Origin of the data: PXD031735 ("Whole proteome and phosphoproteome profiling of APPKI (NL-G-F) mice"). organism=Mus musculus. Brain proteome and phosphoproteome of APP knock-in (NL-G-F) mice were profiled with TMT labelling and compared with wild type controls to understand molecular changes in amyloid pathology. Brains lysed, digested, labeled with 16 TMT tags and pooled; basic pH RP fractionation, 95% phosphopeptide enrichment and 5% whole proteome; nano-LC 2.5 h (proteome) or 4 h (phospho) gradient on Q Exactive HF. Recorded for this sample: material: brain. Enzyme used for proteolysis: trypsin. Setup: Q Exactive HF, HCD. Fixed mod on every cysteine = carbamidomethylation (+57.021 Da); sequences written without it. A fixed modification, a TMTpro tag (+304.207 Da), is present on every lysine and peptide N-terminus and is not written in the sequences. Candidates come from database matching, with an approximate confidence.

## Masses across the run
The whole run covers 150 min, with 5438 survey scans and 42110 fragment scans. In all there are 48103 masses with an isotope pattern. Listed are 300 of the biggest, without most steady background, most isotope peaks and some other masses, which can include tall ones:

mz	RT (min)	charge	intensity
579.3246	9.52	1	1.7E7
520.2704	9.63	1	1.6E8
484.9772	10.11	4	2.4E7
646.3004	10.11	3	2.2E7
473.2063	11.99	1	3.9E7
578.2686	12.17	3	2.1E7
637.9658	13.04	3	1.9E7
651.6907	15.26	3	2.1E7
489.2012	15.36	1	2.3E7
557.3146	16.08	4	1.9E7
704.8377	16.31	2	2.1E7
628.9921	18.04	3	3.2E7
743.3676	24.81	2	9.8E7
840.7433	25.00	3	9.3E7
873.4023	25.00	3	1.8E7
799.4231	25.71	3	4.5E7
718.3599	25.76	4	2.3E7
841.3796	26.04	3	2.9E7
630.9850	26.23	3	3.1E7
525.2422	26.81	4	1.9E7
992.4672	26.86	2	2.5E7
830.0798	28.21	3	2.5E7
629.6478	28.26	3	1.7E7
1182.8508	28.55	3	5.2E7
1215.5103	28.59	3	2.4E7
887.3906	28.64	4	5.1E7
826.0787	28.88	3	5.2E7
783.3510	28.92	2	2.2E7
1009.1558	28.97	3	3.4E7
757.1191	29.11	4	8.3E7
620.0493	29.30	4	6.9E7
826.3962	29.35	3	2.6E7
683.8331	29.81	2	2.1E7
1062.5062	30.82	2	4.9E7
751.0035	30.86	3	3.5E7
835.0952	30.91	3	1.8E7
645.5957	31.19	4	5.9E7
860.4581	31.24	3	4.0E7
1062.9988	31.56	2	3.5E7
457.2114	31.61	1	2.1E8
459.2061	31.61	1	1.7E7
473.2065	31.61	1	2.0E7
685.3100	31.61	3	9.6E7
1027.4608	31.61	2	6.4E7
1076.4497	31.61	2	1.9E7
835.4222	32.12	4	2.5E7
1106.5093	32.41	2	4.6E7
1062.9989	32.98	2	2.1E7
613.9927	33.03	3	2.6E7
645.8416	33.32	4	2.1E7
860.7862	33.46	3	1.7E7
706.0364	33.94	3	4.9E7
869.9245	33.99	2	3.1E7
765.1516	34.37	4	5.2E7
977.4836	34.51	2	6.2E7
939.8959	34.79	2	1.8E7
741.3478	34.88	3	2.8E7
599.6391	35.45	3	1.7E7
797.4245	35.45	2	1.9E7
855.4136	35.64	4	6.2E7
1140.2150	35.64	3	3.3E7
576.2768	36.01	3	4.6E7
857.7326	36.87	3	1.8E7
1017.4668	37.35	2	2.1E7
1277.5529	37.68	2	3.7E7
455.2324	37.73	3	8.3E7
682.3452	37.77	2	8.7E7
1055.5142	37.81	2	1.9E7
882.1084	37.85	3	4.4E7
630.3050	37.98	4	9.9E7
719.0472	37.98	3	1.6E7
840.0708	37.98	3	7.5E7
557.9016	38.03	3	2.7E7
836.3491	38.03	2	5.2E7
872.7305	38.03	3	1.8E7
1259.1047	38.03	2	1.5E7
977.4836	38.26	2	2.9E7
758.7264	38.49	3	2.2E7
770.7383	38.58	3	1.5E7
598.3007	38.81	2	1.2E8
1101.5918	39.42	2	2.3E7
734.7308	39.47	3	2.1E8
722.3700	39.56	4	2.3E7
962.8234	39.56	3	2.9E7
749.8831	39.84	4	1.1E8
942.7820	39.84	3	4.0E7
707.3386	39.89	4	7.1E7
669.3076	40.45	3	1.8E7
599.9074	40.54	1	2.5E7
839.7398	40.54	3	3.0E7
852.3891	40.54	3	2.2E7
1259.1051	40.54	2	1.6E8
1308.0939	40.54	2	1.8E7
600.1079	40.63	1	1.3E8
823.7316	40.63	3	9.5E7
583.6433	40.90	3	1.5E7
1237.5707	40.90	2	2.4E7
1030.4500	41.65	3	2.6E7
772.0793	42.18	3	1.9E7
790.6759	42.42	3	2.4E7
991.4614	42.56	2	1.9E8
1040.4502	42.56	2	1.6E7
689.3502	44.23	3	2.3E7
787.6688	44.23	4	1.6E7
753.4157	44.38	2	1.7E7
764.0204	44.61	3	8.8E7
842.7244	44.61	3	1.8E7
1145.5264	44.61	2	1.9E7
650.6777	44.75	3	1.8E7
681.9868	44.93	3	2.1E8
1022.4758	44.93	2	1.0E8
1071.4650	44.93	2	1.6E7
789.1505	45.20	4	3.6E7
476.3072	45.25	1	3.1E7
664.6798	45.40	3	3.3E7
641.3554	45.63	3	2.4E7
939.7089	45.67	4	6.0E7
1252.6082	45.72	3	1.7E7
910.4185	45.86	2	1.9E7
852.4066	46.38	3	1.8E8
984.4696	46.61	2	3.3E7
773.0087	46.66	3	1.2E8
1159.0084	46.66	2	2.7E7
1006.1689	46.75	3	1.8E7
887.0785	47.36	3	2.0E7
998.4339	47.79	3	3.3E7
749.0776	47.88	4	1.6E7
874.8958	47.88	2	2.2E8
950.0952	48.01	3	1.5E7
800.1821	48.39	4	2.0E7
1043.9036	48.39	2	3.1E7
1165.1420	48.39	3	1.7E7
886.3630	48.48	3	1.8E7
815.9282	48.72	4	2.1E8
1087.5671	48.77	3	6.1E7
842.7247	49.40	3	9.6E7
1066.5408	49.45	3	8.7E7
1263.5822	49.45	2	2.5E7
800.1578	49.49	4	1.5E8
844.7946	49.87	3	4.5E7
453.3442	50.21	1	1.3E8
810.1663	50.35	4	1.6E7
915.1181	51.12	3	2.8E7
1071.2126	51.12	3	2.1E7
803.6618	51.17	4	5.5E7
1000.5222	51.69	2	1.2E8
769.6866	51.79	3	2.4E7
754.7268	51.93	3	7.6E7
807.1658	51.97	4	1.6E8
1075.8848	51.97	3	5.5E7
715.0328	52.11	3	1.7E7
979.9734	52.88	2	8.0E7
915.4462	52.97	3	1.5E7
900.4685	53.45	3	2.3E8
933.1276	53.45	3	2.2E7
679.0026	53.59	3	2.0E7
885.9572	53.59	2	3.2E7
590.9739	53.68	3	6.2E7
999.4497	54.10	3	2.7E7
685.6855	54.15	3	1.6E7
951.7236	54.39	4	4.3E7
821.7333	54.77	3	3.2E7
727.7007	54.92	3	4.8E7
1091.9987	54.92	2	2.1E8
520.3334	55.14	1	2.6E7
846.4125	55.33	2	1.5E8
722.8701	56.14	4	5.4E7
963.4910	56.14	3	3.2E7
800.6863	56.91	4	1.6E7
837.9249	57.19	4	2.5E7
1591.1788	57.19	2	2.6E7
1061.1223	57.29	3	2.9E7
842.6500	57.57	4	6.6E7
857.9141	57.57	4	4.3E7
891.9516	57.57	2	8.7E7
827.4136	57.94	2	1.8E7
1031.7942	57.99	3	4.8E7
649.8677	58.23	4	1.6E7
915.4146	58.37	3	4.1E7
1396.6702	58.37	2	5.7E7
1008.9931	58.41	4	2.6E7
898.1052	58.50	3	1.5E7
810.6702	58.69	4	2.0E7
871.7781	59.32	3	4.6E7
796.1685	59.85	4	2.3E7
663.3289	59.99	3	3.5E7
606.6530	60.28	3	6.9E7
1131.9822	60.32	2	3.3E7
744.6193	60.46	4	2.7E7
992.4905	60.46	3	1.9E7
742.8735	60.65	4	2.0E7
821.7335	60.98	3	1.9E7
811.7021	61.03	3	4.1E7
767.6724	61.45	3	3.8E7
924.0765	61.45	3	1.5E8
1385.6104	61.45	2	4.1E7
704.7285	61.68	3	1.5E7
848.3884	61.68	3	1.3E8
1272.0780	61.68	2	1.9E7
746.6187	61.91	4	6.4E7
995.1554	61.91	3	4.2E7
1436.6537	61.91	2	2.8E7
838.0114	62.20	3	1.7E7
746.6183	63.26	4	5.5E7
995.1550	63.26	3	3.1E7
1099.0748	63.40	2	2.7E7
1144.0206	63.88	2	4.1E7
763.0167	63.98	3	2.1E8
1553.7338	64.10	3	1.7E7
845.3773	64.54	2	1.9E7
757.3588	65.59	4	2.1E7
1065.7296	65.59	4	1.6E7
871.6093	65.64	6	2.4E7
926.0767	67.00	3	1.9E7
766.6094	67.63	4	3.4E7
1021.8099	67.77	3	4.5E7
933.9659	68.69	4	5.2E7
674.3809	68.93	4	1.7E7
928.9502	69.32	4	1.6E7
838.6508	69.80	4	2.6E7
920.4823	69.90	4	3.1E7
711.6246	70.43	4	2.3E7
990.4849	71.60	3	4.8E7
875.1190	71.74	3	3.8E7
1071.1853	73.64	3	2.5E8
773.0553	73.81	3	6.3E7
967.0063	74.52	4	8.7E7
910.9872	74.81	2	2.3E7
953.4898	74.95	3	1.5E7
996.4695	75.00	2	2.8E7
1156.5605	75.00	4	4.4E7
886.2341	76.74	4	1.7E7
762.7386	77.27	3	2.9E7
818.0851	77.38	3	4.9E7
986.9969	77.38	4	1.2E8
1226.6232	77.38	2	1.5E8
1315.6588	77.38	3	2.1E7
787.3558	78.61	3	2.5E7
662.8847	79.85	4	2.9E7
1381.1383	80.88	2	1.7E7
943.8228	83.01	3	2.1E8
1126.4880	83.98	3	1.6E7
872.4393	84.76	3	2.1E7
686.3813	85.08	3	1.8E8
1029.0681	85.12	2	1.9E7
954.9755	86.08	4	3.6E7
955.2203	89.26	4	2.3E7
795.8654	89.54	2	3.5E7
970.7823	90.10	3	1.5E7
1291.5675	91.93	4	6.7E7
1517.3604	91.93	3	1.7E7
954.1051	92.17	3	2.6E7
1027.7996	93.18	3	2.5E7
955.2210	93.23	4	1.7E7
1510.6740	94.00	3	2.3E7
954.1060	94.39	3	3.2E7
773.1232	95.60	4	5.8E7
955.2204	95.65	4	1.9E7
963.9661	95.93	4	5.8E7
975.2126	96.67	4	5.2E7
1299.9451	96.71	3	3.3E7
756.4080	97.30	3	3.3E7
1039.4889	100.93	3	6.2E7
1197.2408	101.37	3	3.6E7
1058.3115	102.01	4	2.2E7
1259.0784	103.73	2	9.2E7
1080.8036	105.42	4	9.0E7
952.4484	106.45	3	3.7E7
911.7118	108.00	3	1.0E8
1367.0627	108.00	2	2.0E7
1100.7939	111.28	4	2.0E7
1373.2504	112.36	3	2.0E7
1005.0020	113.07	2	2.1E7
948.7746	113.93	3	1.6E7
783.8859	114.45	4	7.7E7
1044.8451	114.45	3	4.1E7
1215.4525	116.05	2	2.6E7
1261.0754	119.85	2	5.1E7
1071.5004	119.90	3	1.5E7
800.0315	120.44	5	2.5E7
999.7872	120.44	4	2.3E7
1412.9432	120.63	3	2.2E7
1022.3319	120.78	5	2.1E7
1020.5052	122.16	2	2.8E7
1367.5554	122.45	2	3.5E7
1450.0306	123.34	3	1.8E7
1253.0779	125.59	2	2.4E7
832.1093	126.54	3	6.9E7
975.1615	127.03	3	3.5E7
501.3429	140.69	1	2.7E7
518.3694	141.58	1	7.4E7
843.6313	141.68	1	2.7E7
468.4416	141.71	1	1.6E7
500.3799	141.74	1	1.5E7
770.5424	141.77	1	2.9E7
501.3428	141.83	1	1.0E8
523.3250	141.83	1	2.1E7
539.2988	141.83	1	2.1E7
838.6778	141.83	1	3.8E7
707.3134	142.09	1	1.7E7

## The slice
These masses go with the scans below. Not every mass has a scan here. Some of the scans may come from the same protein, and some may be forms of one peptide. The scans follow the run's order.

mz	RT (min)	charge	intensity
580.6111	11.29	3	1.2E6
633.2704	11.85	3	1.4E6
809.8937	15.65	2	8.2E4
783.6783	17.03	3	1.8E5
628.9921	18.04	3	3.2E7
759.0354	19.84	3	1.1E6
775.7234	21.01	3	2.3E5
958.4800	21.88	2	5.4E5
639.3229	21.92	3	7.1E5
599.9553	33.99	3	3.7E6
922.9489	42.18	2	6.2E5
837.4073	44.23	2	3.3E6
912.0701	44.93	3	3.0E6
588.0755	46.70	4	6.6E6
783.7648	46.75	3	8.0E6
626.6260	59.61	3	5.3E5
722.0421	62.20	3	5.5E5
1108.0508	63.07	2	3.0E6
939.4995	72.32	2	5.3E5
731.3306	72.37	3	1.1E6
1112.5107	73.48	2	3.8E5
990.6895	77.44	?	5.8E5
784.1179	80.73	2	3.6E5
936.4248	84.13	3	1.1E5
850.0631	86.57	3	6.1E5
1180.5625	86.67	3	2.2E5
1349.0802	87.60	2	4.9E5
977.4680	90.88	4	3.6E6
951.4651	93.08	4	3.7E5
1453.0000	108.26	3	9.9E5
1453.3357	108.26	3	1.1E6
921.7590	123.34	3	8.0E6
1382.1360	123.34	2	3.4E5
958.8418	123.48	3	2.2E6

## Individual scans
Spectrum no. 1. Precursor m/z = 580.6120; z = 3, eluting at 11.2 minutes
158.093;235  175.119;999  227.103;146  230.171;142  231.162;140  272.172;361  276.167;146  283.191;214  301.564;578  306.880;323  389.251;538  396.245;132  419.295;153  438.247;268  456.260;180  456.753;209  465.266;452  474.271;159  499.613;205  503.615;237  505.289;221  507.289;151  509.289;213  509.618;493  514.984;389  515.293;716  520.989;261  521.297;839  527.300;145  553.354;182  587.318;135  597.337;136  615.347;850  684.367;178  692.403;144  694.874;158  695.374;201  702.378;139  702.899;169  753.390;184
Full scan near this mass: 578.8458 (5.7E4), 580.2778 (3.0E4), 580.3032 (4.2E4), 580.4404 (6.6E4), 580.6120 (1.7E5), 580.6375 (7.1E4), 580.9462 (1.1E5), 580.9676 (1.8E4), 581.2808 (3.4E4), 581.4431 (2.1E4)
Putative IDs:
1. RSSRS[+79.9663]S[+79.9663]PELTR | 70%
2. RS[+79.9663]SRS[+79.9663]SPELTR | 10%
3. RSSRS[+79.9663]SPELT[+79.9663]R | 5%
4. RSS[+79.9663]RS[+79.9663]SPELTR | 5%
Same sequence; the site is what is uncertain.
From: Serine/arginine repetitive matrix protein 2 (Srrm2, Q8BTI8)
Fragment ions for the first candidate:
ion	m/z
y1+	175.119
y2+	276.167
y3+	389.251
y5+	615.347
b1++	231.162
b4++	396.245
y1-NH3+	158.093
y5-H2O+	597.337
y6-H3PO4+	684.367

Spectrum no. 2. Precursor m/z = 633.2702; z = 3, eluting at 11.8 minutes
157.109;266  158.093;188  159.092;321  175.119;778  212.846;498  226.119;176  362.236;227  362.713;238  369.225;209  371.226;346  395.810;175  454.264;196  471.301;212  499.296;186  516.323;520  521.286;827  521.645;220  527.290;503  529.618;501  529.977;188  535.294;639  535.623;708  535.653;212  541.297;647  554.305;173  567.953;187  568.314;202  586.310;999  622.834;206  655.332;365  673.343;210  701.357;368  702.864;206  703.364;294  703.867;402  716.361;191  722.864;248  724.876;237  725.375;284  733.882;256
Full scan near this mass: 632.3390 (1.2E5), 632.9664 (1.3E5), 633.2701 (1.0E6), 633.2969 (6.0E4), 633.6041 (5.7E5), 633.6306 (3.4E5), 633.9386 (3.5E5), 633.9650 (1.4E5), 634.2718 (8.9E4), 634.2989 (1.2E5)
Putative IDs:
1. GHS[+79.9663]RS[+79.9663]RS[+79.9663]PQWR | 99%
From: Serine/arginine repetitive matrix protein 2 (Srrm2, Q8BTI8)
Fragment ions:
ion	m/z
y1+	175.119
y4+	586.310
b1+	362.236
b2+	499.296
y1-H2O+	157.109
y1-NH3+	158.093
y5-H3PO4+	655.332
b3-H3PO4+	568.314
b4-H3PO4++	362.713
a2+	471.301
Imm-W	159.092

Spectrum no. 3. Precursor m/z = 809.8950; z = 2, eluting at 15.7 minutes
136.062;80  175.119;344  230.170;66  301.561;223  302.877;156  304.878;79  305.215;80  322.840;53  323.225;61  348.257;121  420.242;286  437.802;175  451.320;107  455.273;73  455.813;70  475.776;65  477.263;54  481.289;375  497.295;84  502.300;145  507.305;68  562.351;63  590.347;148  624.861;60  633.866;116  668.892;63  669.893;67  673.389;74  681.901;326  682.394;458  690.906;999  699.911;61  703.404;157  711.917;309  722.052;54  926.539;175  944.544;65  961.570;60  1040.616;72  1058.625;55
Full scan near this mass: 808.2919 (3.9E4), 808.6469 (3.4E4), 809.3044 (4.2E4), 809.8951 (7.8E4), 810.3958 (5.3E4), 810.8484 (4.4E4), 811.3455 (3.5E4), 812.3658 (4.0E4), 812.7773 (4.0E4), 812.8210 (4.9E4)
Putative IDs:
1. DGLPRT[+79.9663]PS[+79.9663]RR | 99%
From: Serine/arginine repetitive matrix protein 2 (Srrm2, Q8BTI8)
Fragment ions:
ion	m/z
y1+	175.119
b1+	420.242
b2+	477.263
b3+	590.347
y4-H3PO4+	497.295
b6-H3PO4+	926.539
a3+	562.351
whole tag	305.215

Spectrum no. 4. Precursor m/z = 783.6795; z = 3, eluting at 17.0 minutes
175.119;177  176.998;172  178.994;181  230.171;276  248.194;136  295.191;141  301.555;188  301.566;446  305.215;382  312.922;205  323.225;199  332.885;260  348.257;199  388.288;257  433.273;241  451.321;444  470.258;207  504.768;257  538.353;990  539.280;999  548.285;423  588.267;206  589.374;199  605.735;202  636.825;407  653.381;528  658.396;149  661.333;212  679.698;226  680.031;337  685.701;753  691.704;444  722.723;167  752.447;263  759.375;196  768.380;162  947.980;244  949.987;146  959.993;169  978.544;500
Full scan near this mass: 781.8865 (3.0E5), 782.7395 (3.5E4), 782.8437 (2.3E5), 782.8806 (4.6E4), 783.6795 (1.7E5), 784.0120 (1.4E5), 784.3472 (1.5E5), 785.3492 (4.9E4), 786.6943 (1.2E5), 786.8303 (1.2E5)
Putative IDs:
1. QRS[+79.9663]HSGS[+79.9663]S[+79.9663]PEVDSK | 50%
2. QRSHS[+79.9663]GS[+79.9663]S[+79.9663]PEVDSK | 25%
3. QRS[+79.9663]HS[+79.9663]GSS[+79.9663]PEVDSK | 15%
Same sequence; the site is what is uncertain.
From: Serine/arginine repetitive matrix protein 2 (Srrm2, Q8BTI8)
Fragment ions for the first candidate:
ion	m/z
y1+	451.321
y2+	538.353
y3+	653.381
y4+	752.447
y6+	978.544
b1+	433.273
b2+	589.374
b2++	295.191
b3-H3PO4+	658.396
b6-H3PO4++	470.258
whole tag	305.215

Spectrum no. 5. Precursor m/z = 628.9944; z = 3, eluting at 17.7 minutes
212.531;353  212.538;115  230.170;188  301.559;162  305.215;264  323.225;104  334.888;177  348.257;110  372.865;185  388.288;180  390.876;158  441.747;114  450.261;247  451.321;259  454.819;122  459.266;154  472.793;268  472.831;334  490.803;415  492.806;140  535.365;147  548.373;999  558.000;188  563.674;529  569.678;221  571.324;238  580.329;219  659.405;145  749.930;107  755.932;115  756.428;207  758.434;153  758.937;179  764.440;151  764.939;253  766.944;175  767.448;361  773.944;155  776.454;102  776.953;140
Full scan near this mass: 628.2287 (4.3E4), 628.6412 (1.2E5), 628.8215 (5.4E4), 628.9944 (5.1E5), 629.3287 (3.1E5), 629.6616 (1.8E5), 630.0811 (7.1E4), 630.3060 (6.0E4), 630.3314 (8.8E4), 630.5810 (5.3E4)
Putative IDs:
1. RGSRS[+79.9663]S[+79.9663]IEPK | 25%
2. RGS[+79.9663]RS[+79.9663]SIEPK | 25%
3. RGS[+79.9663]RSS[+79.9663]IEPK | 10%
Same sequence; the site is what is uncertain.
From: Serine/arginine repetitive matrix protein 2 (Srrm2, Q8BTI8), if the peptide is right
Fragment ions for the first candidate:
ion	m/z
y1+	451.321
y2+	548.373
y3-H2O+	659.405
whole tag	305.215

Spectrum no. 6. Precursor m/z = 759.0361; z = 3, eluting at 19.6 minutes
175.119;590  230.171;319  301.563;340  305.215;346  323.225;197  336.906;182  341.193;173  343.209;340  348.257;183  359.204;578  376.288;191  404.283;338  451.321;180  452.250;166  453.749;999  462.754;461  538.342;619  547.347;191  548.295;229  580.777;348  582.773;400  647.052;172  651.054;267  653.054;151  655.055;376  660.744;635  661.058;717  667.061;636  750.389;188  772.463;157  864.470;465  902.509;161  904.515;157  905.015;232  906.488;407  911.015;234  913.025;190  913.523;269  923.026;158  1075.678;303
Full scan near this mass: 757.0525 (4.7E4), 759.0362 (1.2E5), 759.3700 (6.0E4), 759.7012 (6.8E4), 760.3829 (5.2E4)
Putative IDs:
1. VKS[+79.9663]ST[+79.9663]PPRQS[+79.9663]PSR | 30%
2. VKSS[+79.9663]T[+79.9663]PPRQS[+79.9663]PSR | 25%
Same sequence; the site is what is uncertain.
From: Serine/arginine repetitive matrix protein 2 (Srrm2, Q8BTI8), if the peptide is right
Fragment ions for the first candidate:
ion	m/z
y1+	175.119
y3+	359.204
b1+	404.283
y3-H2O+	341.193
y8-H3PO4+	906.488
y8-H3PO4++	453.749
a1+	376.288
whole tag	305.215

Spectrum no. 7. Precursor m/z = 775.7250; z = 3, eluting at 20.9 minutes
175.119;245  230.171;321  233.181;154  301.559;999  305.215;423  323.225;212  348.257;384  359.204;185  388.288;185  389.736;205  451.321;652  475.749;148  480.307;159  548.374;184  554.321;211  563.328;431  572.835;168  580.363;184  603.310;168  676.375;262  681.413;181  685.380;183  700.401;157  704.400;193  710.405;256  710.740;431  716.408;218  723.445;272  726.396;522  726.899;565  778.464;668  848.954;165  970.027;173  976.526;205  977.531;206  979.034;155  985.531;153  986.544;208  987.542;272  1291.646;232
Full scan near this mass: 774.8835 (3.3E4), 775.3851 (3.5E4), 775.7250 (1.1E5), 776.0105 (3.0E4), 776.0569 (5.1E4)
Putative IDs:
1. RRS[+79.9663]PS[+79.9663]VSSPEPTEK | 45%
2. RRSPSVS[+79.9663]S[+79.9663]PEPTEK | 15%
Same sequence; the site is what is uncertain.
From: Serine/arginine repetitive matrix protein 2 (Srrm2, Q8BTI8), if the peptide is right
Fragment ions for the first candidate:
ion	m/z
y1+	451.321
y2+	580.363
y3+	681.413
y4+	778.464
y4++	389.736
y6-H2O+	986.544
y6-NH3+	987.542
b5-H3PO4++	475.749
whole tag	305.215

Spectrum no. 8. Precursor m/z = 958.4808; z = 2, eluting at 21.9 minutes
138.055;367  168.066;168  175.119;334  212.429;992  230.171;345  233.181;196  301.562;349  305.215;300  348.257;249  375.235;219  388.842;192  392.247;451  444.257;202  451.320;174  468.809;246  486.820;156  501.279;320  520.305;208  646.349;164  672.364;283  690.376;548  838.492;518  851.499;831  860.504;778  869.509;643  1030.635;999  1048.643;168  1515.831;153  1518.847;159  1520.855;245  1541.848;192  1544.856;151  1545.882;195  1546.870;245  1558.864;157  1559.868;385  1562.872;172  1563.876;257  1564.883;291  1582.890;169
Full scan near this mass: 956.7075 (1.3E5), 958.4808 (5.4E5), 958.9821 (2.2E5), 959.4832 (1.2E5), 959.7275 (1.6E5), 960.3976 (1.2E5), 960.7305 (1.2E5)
Putative IDs:
1. SQTS[+79.9663]PKGS[+79.9663]LSR | 90%
2. SQTS[+79.9663]PKGSLS[+79.9663]R | 5%
Same sequence; the site is what is uncertain.
From: Serine/arginine repetitive matrix protein 2 (Srrm2, Q8BTI8)
Fragment ions for the first candidate:
ion	m/z
y1+	175.119
y3+	375.235
b1+	392.247
b2+	520.305
y4-H3PO4+	444.257
y5-H3PO4+	501.279
y7-H3PO4+	1030.635
b4-H3PO4+	690.376
whole tag	305.215

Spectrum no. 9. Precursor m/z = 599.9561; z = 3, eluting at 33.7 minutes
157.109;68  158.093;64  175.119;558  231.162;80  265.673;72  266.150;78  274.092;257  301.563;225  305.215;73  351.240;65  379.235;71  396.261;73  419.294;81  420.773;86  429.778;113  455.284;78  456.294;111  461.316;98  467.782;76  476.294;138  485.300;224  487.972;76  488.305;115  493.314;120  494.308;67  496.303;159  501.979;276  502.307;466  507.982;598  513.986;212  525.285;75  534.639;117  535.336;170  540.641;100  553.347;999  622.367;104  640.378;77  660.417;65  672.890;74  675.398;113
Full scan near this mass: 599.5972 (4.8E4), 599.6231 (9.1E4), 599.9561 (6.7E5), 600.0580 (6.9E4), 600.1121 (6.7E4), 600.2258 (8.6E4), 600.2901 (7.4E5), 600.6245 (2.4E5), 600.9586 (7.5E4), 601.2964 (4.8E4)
Putative IDs:
1. RS[+79.9663]LT[+79.9663]RS[+79.9663]PPAIR | 98%
From: Serine/arginine repetitive matrix protein 2 (Srrm2, Q8BTI8)
Fragment ions:
ion	m/z
y1+	175.119
y4+	456.294
y5+	553.347
b1+	461.316
b1++	231.162
y1-H2O+	157.109
y1-NH3+	158.093
y6-H3PO4+	622.367
b2-H3PO4++	265.673
int PPA	266.150
int PPAI	379.235
whole tag	305.215

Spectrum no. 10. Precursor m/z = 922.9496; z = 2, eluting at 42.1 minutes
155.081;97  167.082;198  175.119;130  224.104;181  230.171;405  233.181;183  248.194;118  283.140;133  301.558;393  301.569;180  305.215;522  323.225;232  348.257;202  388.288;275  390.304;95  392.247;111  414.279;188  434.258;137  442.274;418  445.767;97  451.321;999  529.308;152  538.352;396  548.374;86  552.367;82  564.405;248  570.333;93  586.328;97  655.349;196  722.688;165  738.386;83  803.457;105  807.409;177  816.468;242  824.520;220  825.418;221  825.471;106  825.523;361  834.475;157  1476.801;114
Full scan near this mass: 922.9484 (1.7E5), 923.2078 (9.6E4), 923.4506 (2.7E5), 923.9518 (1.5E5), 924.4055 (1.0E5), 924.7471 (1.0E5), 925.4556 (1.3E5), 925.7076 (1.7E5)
Putative IDs:
1. HSGS[+79.9663]TS[+79.9663]PYLK | 60%
2. HSGST[+79.9663]S[+79.9663]PYLK | 30%
3. HSGS[+79.9663]T[+79.9663]SPYLK | 10%
Same sequence; the site is what is uncertain.
From: Serine/arginine repetitive matrix protein 2 (Srrm2, Q8BTI8)
Fragment ions for the first candidate:
ion	m/z
y1+	451.321
y2+	564.405
y4+	824.520
b1+	442.274
b2+	529.308
b3+	586.328
b4-H3PO4+	655.349
a1+	414.279
whole tag	305.215

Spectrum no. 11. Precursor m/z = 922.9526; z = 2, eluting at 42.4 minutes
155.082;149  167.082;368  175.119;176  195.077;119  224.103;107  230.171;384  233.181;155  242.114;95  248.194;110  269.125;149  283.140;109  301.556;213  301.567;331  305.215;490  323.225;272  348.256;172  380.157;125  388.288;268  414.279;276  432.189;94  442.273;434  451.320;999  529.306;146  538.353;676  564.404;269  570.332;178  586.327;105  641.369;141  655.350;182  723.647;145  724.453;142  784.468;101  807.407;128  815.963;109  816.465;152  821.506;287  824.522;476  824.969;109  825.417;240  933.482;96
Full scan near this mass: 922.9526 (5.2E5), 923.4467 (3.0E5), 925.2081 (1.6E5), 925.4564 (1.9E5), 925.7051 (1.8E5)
Putative IDs:
1. HSGS[+79.9663]TS[+79.9663]PYLK | 65%
2. HSGST[+79.9663]S[+79.9663]PYLK | 20%
3. HSGS[+79.9663]T[+79.9663]SPYLK | 5%
Same sequence; the site is what is uncertain.
From: Serine/arginine repetitive matrix protein 2 (Srrm2, Q8BTI8)
Fragment ions for the first candidate:
ion	m/z
y1+	451.320
y2+	564.404
y4+	824.522
b1+	442.273
b2+	529.306
b3+	586.327
b4-H3PO4+	655.350
a1+	414.279
whole tag	305.215

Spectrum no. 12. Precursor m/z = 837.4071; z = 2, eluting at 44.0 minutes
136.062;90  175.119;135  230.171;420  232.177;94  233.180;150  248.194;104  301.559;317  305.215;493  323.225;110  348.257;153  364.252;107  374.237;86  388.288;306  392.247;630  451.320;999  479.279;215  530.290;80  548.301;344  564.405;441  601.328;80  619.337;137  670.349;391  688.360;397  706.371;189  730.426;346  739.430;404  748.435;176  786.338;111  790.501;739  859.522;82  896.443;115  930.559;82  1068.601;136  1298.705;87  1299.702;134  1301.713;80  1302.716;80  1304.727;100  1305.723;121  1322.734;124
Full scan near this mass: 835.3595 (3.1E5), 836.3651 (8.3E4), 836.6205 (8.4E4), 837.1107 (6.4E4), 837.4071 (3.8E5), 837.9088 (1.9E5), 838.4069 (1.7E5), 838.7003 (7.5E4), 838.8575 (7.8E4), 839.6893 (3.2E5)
Putative IDs:
1. SSS[+79.9663]AS[+79.9663]PELK | 98%
From: Serine/arginine repetitive matrix protein 2 (Srrm2, Q8BTI8)
Fragment ions:
ion	m/z
y1+	451.320
y2+	564.405
y4+	790.501
b1+	392.247
b2+	479.279
y5-H3PO4+	859.522
y6-H3PO4+	930.559
b3-H3PO4+	548.301
b4-H3PO4+	619.337
b5-H3PO4+	786.338
a1+	364.252
whole tag	305.215

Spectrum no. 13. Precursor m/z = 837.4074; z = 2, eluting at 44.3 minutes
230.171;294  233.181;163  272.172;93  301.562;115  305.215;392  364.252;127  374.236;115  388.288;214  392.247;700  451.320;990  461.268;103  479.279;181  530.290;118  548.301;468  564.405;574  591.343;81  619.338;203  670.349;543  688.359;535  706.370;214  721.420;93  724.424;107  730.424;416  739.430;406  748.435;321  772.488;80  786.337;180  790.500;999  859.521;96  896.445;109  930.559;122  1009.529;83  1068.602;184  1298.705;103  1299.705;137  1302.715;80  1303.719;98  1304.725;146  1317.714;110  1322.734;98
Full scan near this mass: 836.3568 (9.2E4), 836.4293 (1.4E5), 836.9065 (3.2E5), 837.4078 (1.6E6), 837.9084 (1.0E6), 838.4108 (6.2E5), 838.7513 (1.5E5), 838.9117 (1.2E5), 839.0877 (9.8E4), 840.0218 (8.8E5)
The same precursor as scan 12 and at about the same time. The peaks in common include scan 12's b1+, b2+, y1+, y2+ and y4+.
Putative IDs:
1. SSS[+79.9663]AS[+79.9663]PELK | 98%
From: Serine/arginine repetitive matrix protein 2 (Srrm2, Q8BTI8)
Fragment ions:
ion	m/z
y1+	451.320
y2+	564.405
y4+	790.500
b1+	392.247
b2+	479.279
y4-H2O+	772.488
y5-H3PO4+	859.521
y6-H3PO4+	930.559
b2-H2O+	461.268
b3-H3PO4+	548.301
b4-H3PO4+	619.338
b5-H3PO4+	786.337
a1+	364.252
whole tag	305.215

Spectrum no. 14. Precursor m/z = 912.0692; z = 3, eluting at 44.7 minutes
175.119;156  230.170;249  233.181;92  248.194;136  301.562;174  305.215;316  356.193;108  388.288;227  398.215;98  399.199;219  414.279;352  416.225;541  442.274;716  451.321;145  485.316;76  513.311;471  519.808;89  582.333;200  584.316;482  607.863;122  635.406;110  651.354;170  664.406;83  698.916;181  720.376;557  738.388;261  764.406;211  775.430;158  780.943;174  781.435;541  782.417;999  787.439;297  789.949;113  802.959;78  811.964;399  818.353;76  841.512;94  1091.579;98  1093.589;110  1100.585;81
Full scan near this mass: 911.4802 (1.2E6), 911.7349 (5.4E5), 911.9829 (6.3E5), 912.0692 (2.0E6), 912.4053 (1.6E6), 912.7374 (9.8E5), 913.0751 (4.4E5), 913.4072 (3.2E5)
Putative IDs:
1. HAS[+79.9663]S[+79.9663]S[+79.9663]PES[+79.9663]LKPTPAPGSR | 98%
From: Serine/arginine repetitive matrix protein 2 (Srrm2, Q8BTI8)
Fragment ions:
ion	m/z
y1+	175.119
y4+	416.225
y6+	584.316
y8+	782.417
y9++	607.863
y10++	664.406
b1+	442.274
b2+	513.311
y4-H2O+	398.215
y4-NH3+	399.199
y8-H2O+	764.406
y11-H3PO4++	698.916
y13-H3PO4++	811.964
b3-H3PO4+	582.333
a1+	414.279
a2+	485.316
whole tag	305.215

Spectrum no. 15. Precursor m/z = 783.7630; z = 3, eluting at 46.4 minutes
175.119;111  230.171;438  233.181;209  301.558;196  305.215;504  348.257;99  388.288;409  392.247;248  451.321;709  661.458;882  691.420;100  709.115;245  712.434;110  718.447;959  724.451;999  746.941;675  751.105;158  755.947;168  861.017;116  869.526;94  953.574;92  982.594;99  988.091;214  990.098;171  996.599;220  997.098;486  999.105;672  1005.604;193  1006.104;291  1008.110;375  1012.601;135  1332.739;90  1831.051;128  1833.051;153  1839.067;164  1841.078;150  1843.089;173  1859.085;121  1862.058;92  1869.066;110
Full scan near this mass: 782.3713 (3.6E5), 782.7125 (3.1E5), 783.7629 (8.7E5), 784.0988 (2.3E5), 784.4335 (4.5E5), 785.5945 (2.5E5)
Putative IDs:
1. SS[+79.9663]SSKLSRS[+79.9663]PLK | 25%
2. SSS[+79.9663]SKLSRS[+79.9663]PLK | 20%
3. SSSS[+79.9663]KLSRS[+79.9663]PLK | 20%
4. SSSSKLS[+79.9663]RS[+79.9663]PLK | 15%
Same sequence; the site is what is uncertain.
From: Band 4.1-like protein 3 (Epb41l3, Q9WV92), if the peptide is right
Fragment ions for the first candidate:
ion	m/z
y1+	451.321
y3+	661.458
b1+	392.247
b8-H3PO4++	712.434
precursor-H3PO4+++	751.105
whole tag	305.215

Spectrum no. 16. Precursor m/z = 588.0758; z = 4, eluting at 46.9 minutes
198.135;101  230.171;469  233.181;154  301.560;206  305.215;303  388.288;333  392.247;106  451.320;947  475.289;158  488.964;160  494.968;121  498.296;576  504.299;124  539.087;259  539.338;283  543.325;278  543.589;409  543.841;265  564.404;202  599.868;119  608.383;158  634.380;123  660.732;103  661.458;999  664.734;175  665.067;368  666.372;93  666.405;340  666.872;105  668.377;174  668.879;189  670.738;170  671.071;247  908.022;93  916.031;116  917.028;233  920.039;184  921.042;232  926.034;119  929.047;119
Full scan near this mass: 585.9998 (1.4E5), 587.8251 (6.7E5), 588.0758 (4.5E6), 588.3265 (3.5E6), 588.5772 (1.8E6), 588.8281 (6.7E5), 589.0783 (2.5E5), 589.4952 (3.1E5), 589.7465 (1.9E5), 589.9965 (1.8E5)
Putative IDs:
1. SSSSKLS[+79.9663]RS[+79.9663]PLK | 95%
From: Band 4.1-like protein 3 (Epb41l3, Q9WV92)
Fragment ions:
ion	m/z
y1+	451.320
y2+	564.404
y3+	661.458
b1+	392.247
b5++	543.325
b6++	599.868
b7-H3PO4++	634.380
whole tag	305.215

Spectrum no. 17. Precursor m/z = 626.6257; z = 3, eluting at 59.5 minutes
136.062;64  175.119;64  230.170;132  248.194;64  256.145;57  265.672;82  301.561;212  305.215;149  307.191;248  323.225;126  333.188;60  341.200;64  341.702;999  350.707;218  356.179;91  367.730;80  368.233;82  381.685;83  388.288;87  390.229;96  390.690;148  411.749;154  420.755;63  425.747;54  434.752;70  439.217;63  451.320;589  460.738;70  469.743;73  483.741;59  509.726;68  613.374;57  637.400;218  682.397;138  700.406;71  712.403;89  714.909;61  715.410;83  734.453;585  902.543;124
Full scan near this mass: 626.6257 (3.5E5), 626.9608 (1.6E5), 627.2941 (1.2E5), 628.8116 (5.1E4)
Putative IDs:
1. S[+79.9663]RT[+79.9663]S[+79.9663]PAPWK | 99%
From: Serine/arginine repetitive matrix protein 2 (Srrm2, Q8BTI8)
Fragment ions:
ion	m/z
y1+	451.320
y2+	637.400
y3+	734.453
y3++	367.730
y5+	902.543
b2-H3PO4++	265.672
b3-H3PO4++	356.179
whole tag	305.215

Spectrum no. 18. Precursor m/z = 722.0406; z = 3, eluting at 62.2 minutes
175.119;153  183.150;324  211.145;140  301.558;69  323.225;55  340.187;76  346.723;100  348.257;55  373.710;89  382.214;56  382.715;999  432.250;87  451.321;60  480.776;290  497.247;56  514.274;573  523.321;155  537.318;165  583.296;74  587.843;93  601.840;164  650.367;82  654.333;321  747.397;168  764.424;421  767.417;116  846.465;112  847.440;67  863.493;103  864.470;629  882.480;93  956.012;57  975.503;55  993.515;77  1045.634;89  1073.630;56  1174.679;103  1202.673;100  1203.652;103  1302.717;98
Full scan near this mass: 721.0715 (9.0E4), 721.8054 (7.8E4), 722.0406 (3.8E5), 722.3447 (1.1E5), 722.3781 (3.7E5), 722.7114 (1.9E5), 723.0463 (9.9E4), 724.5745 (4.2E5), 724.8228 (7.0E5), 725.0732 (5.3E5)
Putative IDs:
1. RTSDVPLEPLAS[+79.9663]PNQR | 99%
From: Family with sequence similarity 171, member A1 (Fam171a1, A2ATK9)
Fragment ions:
ion	m/z
y1+	175.119
y4+	514.274
b4+	764.424
b4++	382.715
b5+	863.493
b5++	432.250
b6++	480.776
b7+	1073.630
b7++	537.318
b8+	1202.673
b8++	601.840
b9++	650.367
y4-NH3+	497.247
y5-H3PO4+	583.296
y6-H3PO4+	654.333
y7-H3PO4+	767.417
y8-H3PO4+	864.470
y9-H3PO4+	993.515
y11-H3PO4+	1203.652
y12-H3PO4+	1302.717
b4-NH3+	747.397
b4-H2O++	373.710
b5-NH3+	846.465
b14-H3PO4++	882.480
a7+	1045.634
a8+	1174.679
int PL-CO	183.150
int PL	211.145
int PLE	340.187

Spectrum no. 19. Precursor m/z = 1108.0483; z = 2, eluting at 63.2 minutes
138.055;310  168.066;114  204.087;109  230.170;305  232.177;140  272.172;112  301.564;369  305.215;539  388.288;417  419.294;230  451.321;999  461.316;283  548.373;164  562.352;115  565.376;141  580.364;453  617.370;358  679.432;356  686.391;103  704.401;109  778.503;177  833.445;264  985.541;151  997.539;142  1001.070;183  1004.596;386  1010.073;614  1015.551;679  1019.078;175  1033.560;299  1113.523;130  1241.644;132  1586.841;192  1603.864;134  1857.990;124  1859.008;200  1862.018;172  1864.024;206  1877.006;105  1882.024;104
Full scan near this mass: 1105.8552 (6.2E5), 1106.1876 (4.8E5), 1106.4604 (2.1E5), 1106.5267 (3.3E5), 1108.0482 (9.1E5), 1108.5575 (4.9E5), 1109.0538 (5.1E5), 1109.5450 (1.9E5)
Putative IDs:
1. RSS[+79.9663]SELS[+79.9663]PEVVEK | 50%
2. RSSS[+79.9663]ELS[+79.9663]PEVVEK | 25%
3. RS[+79.9663]SSELS[+79.9663]PEVVEK | 20%
Same sequence; the site is what is uncertain.
From: Serine/arginine repetitive matrix protein 2 (Srrm2, Q8BTI8)
Fragment ions for the first candidate:
ion	m/z
y1+	451.321
y2+	580.364
y3+	679.432
y4+	778.503
y6+	1004.596
b1+	461.316
y2-H2O+	562.352
b3-H3PO4+	617.370
b4-H3PO4+	704.401
b5-H3PO4+	833.445
b7-H3PO4+	1113.523
whole tag	305.215

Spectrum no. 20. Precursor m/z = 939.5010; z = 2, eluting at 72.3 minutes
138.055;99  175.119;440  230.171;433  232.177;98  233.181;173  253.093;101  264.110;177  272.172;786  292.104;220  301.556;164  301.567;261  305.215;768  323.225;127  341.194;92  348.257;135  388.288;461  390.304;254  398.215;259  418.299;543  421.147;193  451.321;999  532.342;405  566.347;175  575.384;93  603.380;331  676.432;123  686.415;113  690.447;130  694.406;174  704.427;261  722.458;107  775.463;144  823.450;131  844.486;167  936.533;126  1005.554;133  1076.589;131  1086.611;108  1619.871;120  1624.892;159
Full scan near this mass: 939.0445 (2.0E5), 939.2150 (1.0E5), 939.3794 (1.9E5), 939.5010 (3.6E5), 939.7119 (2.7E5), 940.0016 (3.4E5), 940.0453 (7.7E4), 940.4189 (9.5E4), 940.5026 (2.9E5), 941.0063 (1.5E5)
Putative IDs:
1. LNATAS[+79.9663]LEQDK | 99%
From: Wolframin (Wfs1, P56695)
Fragment ions:
ion	m/z
y1+	451.321
y2+	566.347
y3+	694.406
y4+	823.450
y5+	936.533
b1+	418.299
b2+	532.342
b3+	603.380
b4+	704.427
b5+	775.463
y6-H3PO4+	1005.554
y7-H3PO4+	1076.589
b4-H2O+	686.415
b6-H3PO4+	844.486
b8-H3PO4+	1086.611
a1+	390.304
a3+	575.384
a4+	676.432
whole tag	305.215

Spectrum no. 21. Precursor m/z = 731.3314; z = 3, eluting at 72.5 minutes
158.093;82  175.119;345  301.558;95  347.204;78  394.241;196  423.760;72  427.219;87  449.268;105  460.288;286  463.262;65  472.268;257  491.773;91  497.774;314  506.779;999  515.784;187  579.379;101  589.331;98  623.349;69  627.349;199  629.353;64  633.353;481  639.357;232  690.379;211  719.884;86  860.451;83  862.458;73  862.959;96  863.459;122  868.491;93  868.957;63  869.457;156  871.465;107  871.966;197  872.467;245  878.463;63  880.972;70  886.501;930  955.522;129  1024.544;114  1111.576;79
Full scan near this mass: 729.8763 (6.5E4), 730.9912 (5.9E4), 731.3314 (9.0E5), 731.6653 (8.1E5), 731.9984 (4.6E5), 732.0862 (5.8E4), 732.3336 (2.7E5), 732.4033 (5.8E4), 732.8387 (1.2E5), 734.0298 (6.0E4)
Putative IDs:
1. GSLS[+79.9663]RSS[+79.9663]S[+79.9663]PVTELTAR | 60%
2. GSLS[+79.9663]RS[+79.9663]SS[+79.9663]PVTELTAR | 30%
3. GSLSRS[+79.9663]S[+79.9663]S[+79.9663]PVTELTAR | 5%
Same sequence; the site is what is uncertain.
From: Serine/arginine repetitive matrix protein 2 (Srrm2, Q8BTI8)
Fragment ions for the first candidate:
ion	m/z
y1+	175.119
y3+	347.204
y4+	460.288
y5+	589.331
y6+	690.379
y8+	886.501
b2+	449.268
y1-NH3+	158.093
y8-H2O+	868.491
y9-H3PO4+	955.522
b5-H3PO4++	394.241
int PVTE	427.219

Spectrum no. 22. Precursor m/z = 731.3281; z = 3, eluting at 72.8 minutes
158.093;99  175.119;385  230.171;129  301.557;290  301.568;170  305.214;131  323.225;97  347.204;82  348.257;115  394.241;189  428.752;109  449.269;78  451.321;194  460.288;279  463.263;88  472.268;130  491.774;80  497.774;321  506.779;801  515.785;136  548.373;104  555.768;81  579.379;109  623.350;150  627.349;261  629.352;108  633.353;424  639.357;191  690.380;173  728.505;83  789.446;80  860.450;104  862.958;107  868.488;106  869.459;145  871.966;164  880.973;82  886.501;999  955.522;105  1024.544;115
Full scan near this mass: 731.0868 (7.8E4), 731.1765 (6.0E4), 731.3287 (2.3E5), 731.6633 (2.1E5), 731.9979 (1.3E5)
Putative IDs:
1. GSLS[+79.9663]RSS[+79.9663]S[+79.9663]PVTELTAR | 55%
2. GSLS[+79.9663]RS[+79.9663]SS[+79.9663]PVTELTAR | 30%
3. GSLSRS[+79.9663]S[+79.9663]S[+79.9663]PVTELTAR | 5%
Same sequence; the site is what is uncertain.
From: Serine/arginine repetitive matrix protein 2 (Srrm2, Q8BTI8)
Fragment ions for the first candidate:
ion	m/z
y1+	175.119
y3+	347.204
y4+	460.288
y6+	690.380
y7+	789.446
y8+	886.501
b2+	449.269
y1-NH3+	158.093
y8-H2O+	868.488
y9-H3PO4+	955.522
b5-H3PO4++	394.241
whole tag	305.214

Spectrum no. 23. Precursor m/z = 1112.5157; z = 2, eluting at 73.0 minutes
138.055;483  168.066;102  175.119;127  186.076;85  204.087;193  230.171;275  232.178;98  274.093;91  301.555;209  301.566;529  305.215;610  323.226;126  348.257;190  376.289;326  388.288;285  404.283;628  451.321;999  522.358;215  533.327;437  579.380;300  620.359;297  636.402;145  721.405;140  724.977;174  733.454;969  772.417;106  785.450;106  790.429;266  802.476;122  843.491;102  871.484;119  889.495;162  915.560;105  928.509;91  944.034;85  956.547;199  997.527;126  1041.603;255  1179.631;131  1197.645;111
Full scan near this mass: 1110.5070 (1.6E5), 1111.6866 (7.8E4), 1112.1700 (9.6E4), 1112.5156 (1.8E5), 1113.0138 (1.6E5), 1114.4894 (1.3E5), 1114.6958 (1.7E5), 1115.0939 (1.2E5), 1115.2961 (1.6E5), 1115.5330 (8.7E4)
Putative IDs:
1. VESTS[+79.9663]VGS[+79.9663]IS[+79.9663]PGGAK | 95%
From: Band 4.1-like protein 3 (Epb41l3, Q9WV92)
Fragment ions:
ion	m/z
y1+	451.321
y2+	522.358
y3+	579.380
y4+	636.402
y5+	733.454
b1+	404.283
b2+	533.327
b3+	620.359
b4+	721.405
y6-H3PO4+	802.476
y7-H3PO4+	915.560
b5-H3PO4+	790.429
b6-H3PO4+	889.495
a1+	376.289
whole tag	305.215

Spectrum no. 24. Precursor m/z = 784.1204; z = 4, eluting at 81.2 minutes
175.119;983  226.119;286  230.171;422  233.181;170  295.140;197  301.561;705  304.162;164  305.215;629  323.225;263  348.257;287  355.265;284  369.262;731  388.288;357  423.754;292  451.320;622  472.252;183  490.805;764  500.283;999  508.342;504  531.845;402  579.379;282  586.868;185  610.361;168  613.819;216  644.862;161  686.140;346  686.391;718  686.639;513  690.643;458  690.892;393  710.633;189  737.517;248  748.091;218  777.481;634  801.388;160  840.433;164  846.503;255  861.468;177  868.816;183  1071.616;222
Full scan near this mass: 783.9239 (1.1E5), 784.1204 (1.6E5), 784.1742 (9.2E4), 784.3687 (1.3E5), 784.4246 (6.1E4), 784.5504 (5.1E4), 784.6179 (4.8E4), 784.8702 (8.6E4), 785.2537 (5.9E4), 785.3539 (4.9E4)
Putative IDs:
1. KPIDSLRDS[+79.9663]RSLS[+79.9663]Y[+79.9663]S[+79.9663]PVER | 10%
2. KPIDSLRDS[+79.9663]RS[+79.9663]LS[+79.9663]YS[+79.9663]PVER | 10%
3. KPIDSLRDS[+79.9663]RS[+79.9663]LSY[+79.9663]S[+79.9663]PVER | 10%
4. KPIDS[+79.9663]LRDS[+79.9663]RSLS[+79.9663]YS[+79.9663]PVER | 5%
Same sequence; the site is what is uncertain.
From: Serine/arginine repetitive matrix protein 2 (Srrm2, Q8BTI8), if the peptide is right
Fragment ions for the first candidate:
ion	m/z
y1+	175.119
y2+	304.162
y4+	500.283
b1+	737.517
b1++	369.262
b4++	531.845
b12+++	686.391
int DSLR	472.252
whole tag	305.215

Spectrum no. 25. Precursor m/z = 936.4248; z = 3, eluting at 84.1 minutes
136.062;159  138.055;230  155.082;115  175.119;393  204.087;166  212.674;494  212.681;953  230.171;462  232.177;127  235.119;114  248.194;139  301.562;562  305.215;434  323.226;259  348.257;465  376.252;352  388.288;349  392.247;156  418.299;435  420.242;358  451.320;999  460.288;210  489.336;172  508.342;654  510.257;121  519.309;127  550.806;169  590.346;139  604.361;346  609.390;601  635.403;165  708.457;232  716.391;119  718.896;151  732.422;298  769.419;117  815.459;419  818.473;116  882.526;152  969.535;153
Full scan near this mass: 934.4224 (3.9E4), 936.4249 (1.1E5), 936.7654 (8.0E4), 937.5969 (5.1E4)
Putative IDs:
1. ALDQT[+79.9663]PGSS[+79.9663]M[+15.9949]DNLDSSVTGK | 45%
2. ALDQT[+79.9663]PGS[+79.9663]SM[+15.9949]DNLDSSVTGK | 35%
Same sequence; the site is what is uncertain.
From: Roundabout homolog 2 (Robo2, Q7TPD3)
Fragment ions for the first candidate:
ion	m/z
y1+	451.320
y2+	508.342
y3+	609.390
y4+	708.457
y6+	882.526
b1+	376.252
b2+	489.336
b3+	604.361
b4+	732.422
b5-H3PO4+	815.459
b7-H3PO4+	969.535
a1+	348.257
whole tag	305.215

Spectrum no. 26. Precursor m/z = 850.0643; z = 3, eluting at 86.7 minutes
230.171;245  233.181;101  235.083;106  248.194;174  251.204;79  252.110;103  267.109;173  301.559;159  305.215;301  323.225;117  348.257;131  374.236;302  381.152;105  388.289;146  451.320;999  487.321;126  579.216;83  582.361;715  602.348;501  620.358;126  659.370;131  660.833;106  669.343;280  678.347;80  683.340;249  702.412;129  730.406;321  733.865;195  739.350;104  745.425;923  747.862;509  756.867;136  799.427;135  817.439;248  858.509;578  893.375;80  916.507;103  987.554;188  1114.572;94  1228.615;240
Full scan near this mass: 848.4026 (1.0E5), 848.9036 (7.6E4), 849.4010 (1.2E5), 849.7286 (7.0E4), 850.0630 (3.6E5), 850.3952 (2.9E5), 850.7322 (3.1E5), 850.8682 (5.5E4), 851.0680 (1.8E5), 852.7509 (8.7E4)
Putative IDs:
1. S[+79.9663]LDGASVS[+79.9663]ENHEIYMK | 98%
From: Band 4.1-like protein 3 (Epb41l3, Q9WV92)
Fragment ions:
ion	m/z
y1+	451.320
y2+	582.361
y3+	745.425
y4+	858.509
y5+	987.554
b2-H3PO4+	487.321
b3-H3PO4+	602.348
b4-H3PO4+	659.370
b5-H3PO4+	730.406
b6-H3PO4+	817.439
b7-H3PO4+	916.507
b13-H2O++	893.375
int NH	252.110
int HE	267.109
int ENH	381.152
whole tag	305.215

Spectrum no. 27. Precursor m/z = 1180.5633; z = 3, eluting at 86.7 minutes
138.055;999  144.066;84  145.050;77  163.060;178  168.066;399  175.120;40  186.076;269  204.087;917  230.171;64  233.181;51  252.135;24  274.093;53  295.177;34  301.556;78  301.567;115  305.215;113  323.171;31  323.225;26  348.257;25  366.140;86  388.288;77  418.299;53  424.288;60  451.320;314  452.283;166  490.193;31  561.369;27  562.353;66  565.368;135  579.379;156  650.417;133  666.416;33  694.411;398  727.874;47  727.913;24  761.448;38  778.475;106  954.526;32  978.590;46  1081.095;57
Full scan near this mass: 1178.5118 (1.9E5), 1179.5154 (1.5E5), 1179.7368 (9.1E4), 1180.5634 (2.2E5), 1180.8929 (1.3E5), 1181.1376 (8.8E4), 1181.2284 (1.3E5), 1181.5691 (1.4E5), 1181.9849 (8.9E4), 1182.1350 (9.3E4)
Putative IDs: none found

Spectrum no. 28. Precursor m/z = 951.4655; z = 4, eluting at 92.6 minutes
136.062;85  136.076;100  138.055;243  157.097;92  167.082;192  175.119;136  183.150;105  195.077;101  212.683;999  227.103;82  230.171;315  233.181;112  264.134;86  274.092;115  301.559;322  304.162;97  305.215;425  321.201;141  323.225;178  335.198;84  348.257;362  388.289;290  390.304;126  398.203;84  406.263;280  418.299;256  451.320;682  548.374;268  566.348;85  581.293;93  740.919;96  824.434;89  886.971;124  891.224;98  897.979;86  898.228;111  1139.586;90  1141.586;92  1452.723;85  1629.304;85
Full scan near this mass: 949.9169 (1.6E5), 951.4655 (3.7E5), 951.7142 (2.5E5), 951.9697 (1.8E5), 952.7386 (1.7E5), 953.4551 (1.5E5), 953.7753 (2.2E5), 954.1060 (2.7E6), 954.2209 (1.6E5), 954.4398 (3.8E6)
Putative IDs: no peptide assigned

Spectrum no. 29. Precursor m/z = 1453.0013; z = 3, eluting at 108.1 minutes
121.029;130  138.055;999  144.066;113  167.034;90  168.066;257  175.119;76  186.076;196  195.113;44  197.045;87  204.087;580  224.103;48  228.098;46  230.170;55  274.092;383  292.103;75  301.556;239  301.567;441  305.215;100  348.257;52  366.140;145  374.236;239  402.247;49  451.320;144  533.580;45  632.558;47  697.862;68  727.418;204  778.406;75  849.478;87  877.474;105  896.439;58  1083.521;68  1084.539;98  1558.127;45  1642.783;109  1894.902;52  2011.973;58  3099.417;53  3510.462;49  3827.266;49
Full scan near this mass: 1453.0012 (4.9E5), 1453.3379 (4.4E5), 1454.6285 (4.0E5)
Putative IDs:
1. S[+79.9663]PSYGVPSAPPTLEGS[+79.9663]AEEPFPGGGEGPRPGPSSEQLNR picked at isotope +1 | 25%
2. S[+79.9663]PSYGVPS[+79.9663]APPTLEGSAEEPFPGGGEGPRPGPSSEQLNR picked at isotope +1 | 20%
3. S[+79.9663]PSYGVPSAPPT[+79.9663]LEGSAEEPFPGGGEGPRPGPSSEQLNR picked at isotope +1 | 15%
Same sequence; the site is what is uncertain.
From: Mitochondrial outer membrane protein SLC25A46 (Slc25a46, Q9CQS4), if the peptide is right
Fragment ions for the first candidate:
ion	m/z
y1+	175.119
y3+	402.247
y10+	1084.539
y13++	697.862
y18++	896.439
b5-H3PO4+	778.406
b6-H3PO4+	877.474
whole tag	305.215

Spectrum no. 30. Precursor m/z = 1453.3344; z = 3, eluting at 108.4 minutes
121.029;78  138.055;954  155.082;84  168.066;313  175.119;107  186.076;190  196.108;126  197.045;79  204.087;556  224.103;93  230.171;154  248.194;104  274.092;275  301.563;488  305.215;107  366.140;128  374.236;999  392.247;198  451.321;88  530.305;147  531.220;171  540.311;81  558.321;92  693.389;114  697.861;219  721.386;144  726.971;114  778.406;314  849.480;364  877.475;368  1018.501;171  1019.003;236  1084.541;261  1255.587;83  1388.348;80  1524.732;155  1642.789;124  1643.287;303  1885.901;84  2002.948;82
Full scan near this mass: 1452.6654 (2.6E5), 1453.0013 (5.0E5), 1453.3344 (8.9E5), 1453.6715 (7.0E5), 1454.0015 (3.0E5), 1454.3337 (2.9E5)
Putative IDs:
1. SPS[+79.9663]YGVPSAPPTLEGS[+79.9663]AEEPFPGGGEGPRPGPSSEQLNR picked at isotope +2 | 30%
2. SPS[+79.9663]YGVPSAPPT[+79.9663]LEGSAEEPFPGGGEGPRPGPSSEQLNR picked at isotope +2 | 15%
3. SPS[+79.9663]YGVPS[+79.9663]APPTLEGSAEEPFPGGGEGPRPGPSSEQLNR picked at isotope +2 | 15%
4. S[+79.9663]PSYGVPSAPPTLEGS[+79.9663]AEEPFPGGGEGPRPGPSSEQLNR picked at isotope +2 | 10%
Same sequence; the site is what is uncertain.
From: Mitochondrial outer membrane protein SLC25A46 (Slc25a46, Q9CQS4), if the peptide is right
Fragment ions for the first candidate:
ion	m/z
y1+	175.119
y4+	530.305
y10+	1084.541
y13++	697.861
y20++	1018.501
b1+	392.247
b3-H3PO4+	558.321
b4-H3PO4+	721.386
b5-H3PO4+	778.406
b6-H3PO4+	877.475
whole tag	305.215
y20++ isotope	1019.003

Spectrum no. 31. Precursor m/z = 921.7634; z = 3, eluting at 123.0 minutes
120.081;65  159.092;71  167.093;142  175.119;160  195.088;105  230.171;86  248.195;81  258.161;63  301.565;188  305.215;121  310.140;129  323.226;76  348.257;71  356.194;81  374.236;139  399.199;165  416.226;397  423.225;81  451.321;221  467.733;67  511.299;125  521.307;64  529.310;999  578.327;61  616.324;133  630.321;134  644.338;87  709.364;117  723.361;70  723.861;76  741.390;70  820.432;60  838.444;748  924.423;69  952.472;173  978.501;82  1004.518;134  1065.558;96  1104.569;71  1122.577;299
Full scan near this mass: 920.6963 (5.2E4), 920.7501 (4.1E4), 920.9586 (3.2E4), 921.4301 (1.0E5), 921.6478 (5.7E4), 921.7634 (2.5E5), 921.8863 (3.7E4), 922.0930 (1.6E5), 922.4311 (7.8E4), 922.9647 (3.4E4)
Putative IDs:
1. S[+79.9663]FGSGTELGHWVTT[+79.9663]PPDIPGSR picked at isotope +1 | 85%
2. S[+79.9663]FGSGTELGHWVT[+79.9663]TPPDIPGSR picked at isotope +1 | 10%
Same sequence; the site is what is uncertain.
From: Mitochondrial outer membrane protein SLC25A46 (Slc25a46, Q9CQS4)
Fragment ions for the first candidate:
ion	m/z
y1+	175.119
y4+	416.226
y5+	529.310
y6+	644.338
y7+	741.390
y8+	838.444
y4-NH3+	399.199
y5-H2O+	511.299
y8-H2O+	820.432
b2-H3PO4+	521.307
b3-H3PO4+	578.327
b7-H3PO4+	952.472
b8-H3PO4+	1065.558
b9-H3PO4+	1122.577
b10-H3PO4++	630.321
b11-H3PO4++	723.361
int GH-CO	167.093
int GH	195.088
int PPD	310.140
int PPDI	423.225
Imm-F	120.081
Imm-W	159.092
whole tag	305.215
b11-H3PO4++ isotope	723.861

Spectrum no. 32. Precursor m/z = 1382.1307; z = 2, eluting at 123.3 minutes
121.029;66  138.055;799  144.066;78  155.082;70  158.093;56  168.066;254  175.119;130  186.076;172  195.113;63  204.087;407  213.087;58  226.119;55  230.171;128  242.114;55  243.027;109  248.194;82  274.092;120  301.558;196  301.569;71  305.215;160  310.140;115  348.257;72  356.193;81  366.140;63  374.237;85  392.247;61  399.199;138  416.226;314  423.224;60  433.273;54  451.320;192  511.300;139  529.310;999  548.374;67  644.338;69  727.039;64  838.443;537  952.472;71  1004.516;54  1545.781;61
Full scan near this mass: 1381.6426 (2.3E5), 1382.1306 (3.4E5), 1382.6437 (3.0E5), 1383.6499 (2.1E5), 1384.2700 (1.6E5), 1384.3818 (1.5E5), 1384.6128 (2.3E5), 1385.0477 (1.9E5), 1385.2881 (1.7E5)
Putative IDs:
1. SFGS[+79.9663]GTELGHWVTT[+79.9663]PPDIPGSR picked at isotope +1 | 35%
2. S[+79.9663]FGSGTELGHWVTT[+79.9663]PPDIPGSR picked at isotope +1 | 30%
3. SFGSGT[+79.9663]ELGHWVTT[+79.9663]PPDIPGSR picked at isotope +1 | 15%
Same sequence; the site is what is uncertain.
From: Mitochondrial outer membrane protein SLC25A46 (Slc25a46, Q9CQS4), if the peptide is right
Fragment ions for the first candidate:
ion	m/z
y1+	175.119
y4+	416.226
y5+	529.310
y6+	644.338
y8+	838.443
b1+	392.247
y1-NH3+	158.093
y4-NH3+	399.199
y5-H2O+	511.300
b7-H3PO4+	952.472
int PGS	242.114
int PPD	310.140
int PPDI	423.224
whole tag	305.215

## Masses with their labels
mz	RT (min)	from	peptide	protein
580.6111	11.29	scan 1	RSSRS[+79.9663]S[+79.9663]PELTR (site uncertain)	Srrm2
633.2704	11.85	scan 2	GHS[+79.9663]RS[+79.9663]RS[+79.9663]PQWR	Srrm2
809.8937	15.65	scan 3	DGLPRT[+79.9663]PS[+79.9663]RR	Srrm2
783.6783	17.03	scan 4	QRS[+79.9663]HSGS[+79.9663]S[+79.9663]PEVDSK (site uncertain)	Srrm2
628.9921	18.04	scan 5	RGSRS[+79.9663]S[+79.9663]IEPK (only a guess)	Srrm2, if the peptide is right
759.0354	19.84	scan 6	VKS[+79.9663]ST[+79.9663]PPRQS[+79.9663]PSR (only a guess)	Srrm2, if the peptide is right
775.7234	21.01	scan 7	RRS[+79.9663]PS[+79.9663]VSSPEPTEK (only a guess)	Srrm2, if the peptide is right
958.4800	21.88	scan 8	SQTS[+79.9663]PKGS[+79.9663]LSR (site uncertain)	Srrm2
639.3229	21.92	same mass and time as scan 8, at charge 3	SQTS[+79.9663]PKGS[+79.9663]LSR (site uncertain)	Srrm2
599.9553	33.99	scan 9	RS[+79.9663]LT[+79.9663]RS[+79.9663]PPAIR	Srrm2
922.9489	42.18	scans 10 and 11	HSGS[+79.9663]TS[+79.9663]PYLK (site uncertain)	Srrm2
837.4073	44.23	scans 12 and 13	SSS[+79.9663]AS[+79.9663]PELK	Srrm2
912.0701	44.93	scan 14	HAS[+79.9663]S[+79.9663]S[+79.9663]PES[+79.9663]LKPTPAPGSR	Srrm2
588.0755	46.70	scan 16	SSSSKLS[+79.9663]RS[+79.9663]PLK	Epb41l3
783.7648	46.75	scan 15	SS[+79.9663]SSKLSRS[+79.9663]PLK (only a guess)	Epb41l3, if the peptide is right
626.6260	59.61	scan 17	S[+79.9663]RT[+79.9663]S[+79.9663]PAPWK	Srrm2
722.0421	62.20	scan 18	RTSDVPLEPLAS[+79.9663]PNQR	Fam171a1
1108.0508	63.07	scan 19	RSS[+79.9663]SELS[+79.9663]PEVVEK (site uncertain)	Srrm2
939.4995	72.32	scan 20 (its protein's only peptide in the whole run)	LNATAS[+79.9663]LEQDK	Wfs1 (rests on one peptide)
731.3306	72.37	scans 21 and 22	GSLS[+79.9663]RSS[+79.9663]S[+79.9663]PVTELTAR (site uncertain)	Srrm2
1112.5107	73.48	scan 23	VESTS[+79.9663]VGS[+79.9663]IS[+79.9663]PGGAK	Epb41l3
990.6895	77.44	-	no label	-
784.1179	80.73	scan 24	KPIDSLRDS[+79.9663]RSLS[+79.9663]Y[+79.9663]S[+79.9663]PVER (only a guess)	Srrm2, if the peptide is right
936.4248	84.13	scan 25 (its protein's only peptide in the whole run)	ALDQT[+79.9663]PGSS[+79.9663]M[+15.9949]DNLDSSVTGK (site uncertain)	Robo2 (rests on one peptide)
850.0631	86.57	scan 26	S[+79.9663]LDGASVS[+79.9663]ENHEIYMK	Epb41l3
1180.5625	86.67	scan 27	no label	-
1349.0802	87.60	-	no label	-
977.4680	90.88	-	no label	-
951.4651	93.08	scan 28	no label	-
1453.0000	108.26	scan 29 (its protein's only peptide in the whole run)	S[+79.9663]PSYGVPSAPPTLEGS[+79.9663]AEEPFPGGGEGPRPGPSSEQLNR picked at isotope +1 (only a guess)	Slc25a46, if the peptide is right (rests on one peptide)
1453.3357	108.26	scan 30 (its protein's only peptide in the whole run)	SPS[+79.9663]YGVPSAPPTLEGS[+79.9663]AEEPFPGGGEGPRPGPSSEQLNR picked at isotope +2 (only a guess)	Slc25a46, if the peptide is right (rests on one peptide)
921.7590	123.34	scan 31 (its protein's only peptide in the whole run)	S[+79.9663]FGSGTELGHWVTT[+79.9663]PPDIPGSR picked at isotope +1 (site uncertain)	Slc25a46 (rests on one peptide)
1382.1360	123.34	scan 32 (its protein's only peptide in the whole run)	SFGS[+79.9663]GTELGHWVTT[+79.9663]PPDIPGSR picked at isotope +1 (only a guess)	Slc25a46, if the peptide is right (rests on one peptide)
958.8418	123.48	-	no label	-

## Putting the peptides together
- Scans 1, 2, 3, 4, 8, 9, 10, 11, 12, 13, 14, 17, 19, 21 and 22: 12 peptides of Serine/arginine repetitive matrix protein 2 (Srrm2, Q8BTI8). These scans cover residues 431-448, 501-511, 959-968, 1055-1076, 1337-1349, 1376-1394, 1531-1544, 1645-1655, 1810-1818 and 2018-2028 of its 2703 residues. Scans 5, 6, 7 and 24 may belong here too.
- Scans 16, 23 and 26: 3 peptides of Band 4.1-like protein 3 (Epb41l3, Q9WV92). These scans cover residues 99-110, 451-466 and 795-809 of its 929 residues. Scan 15 may belong here too.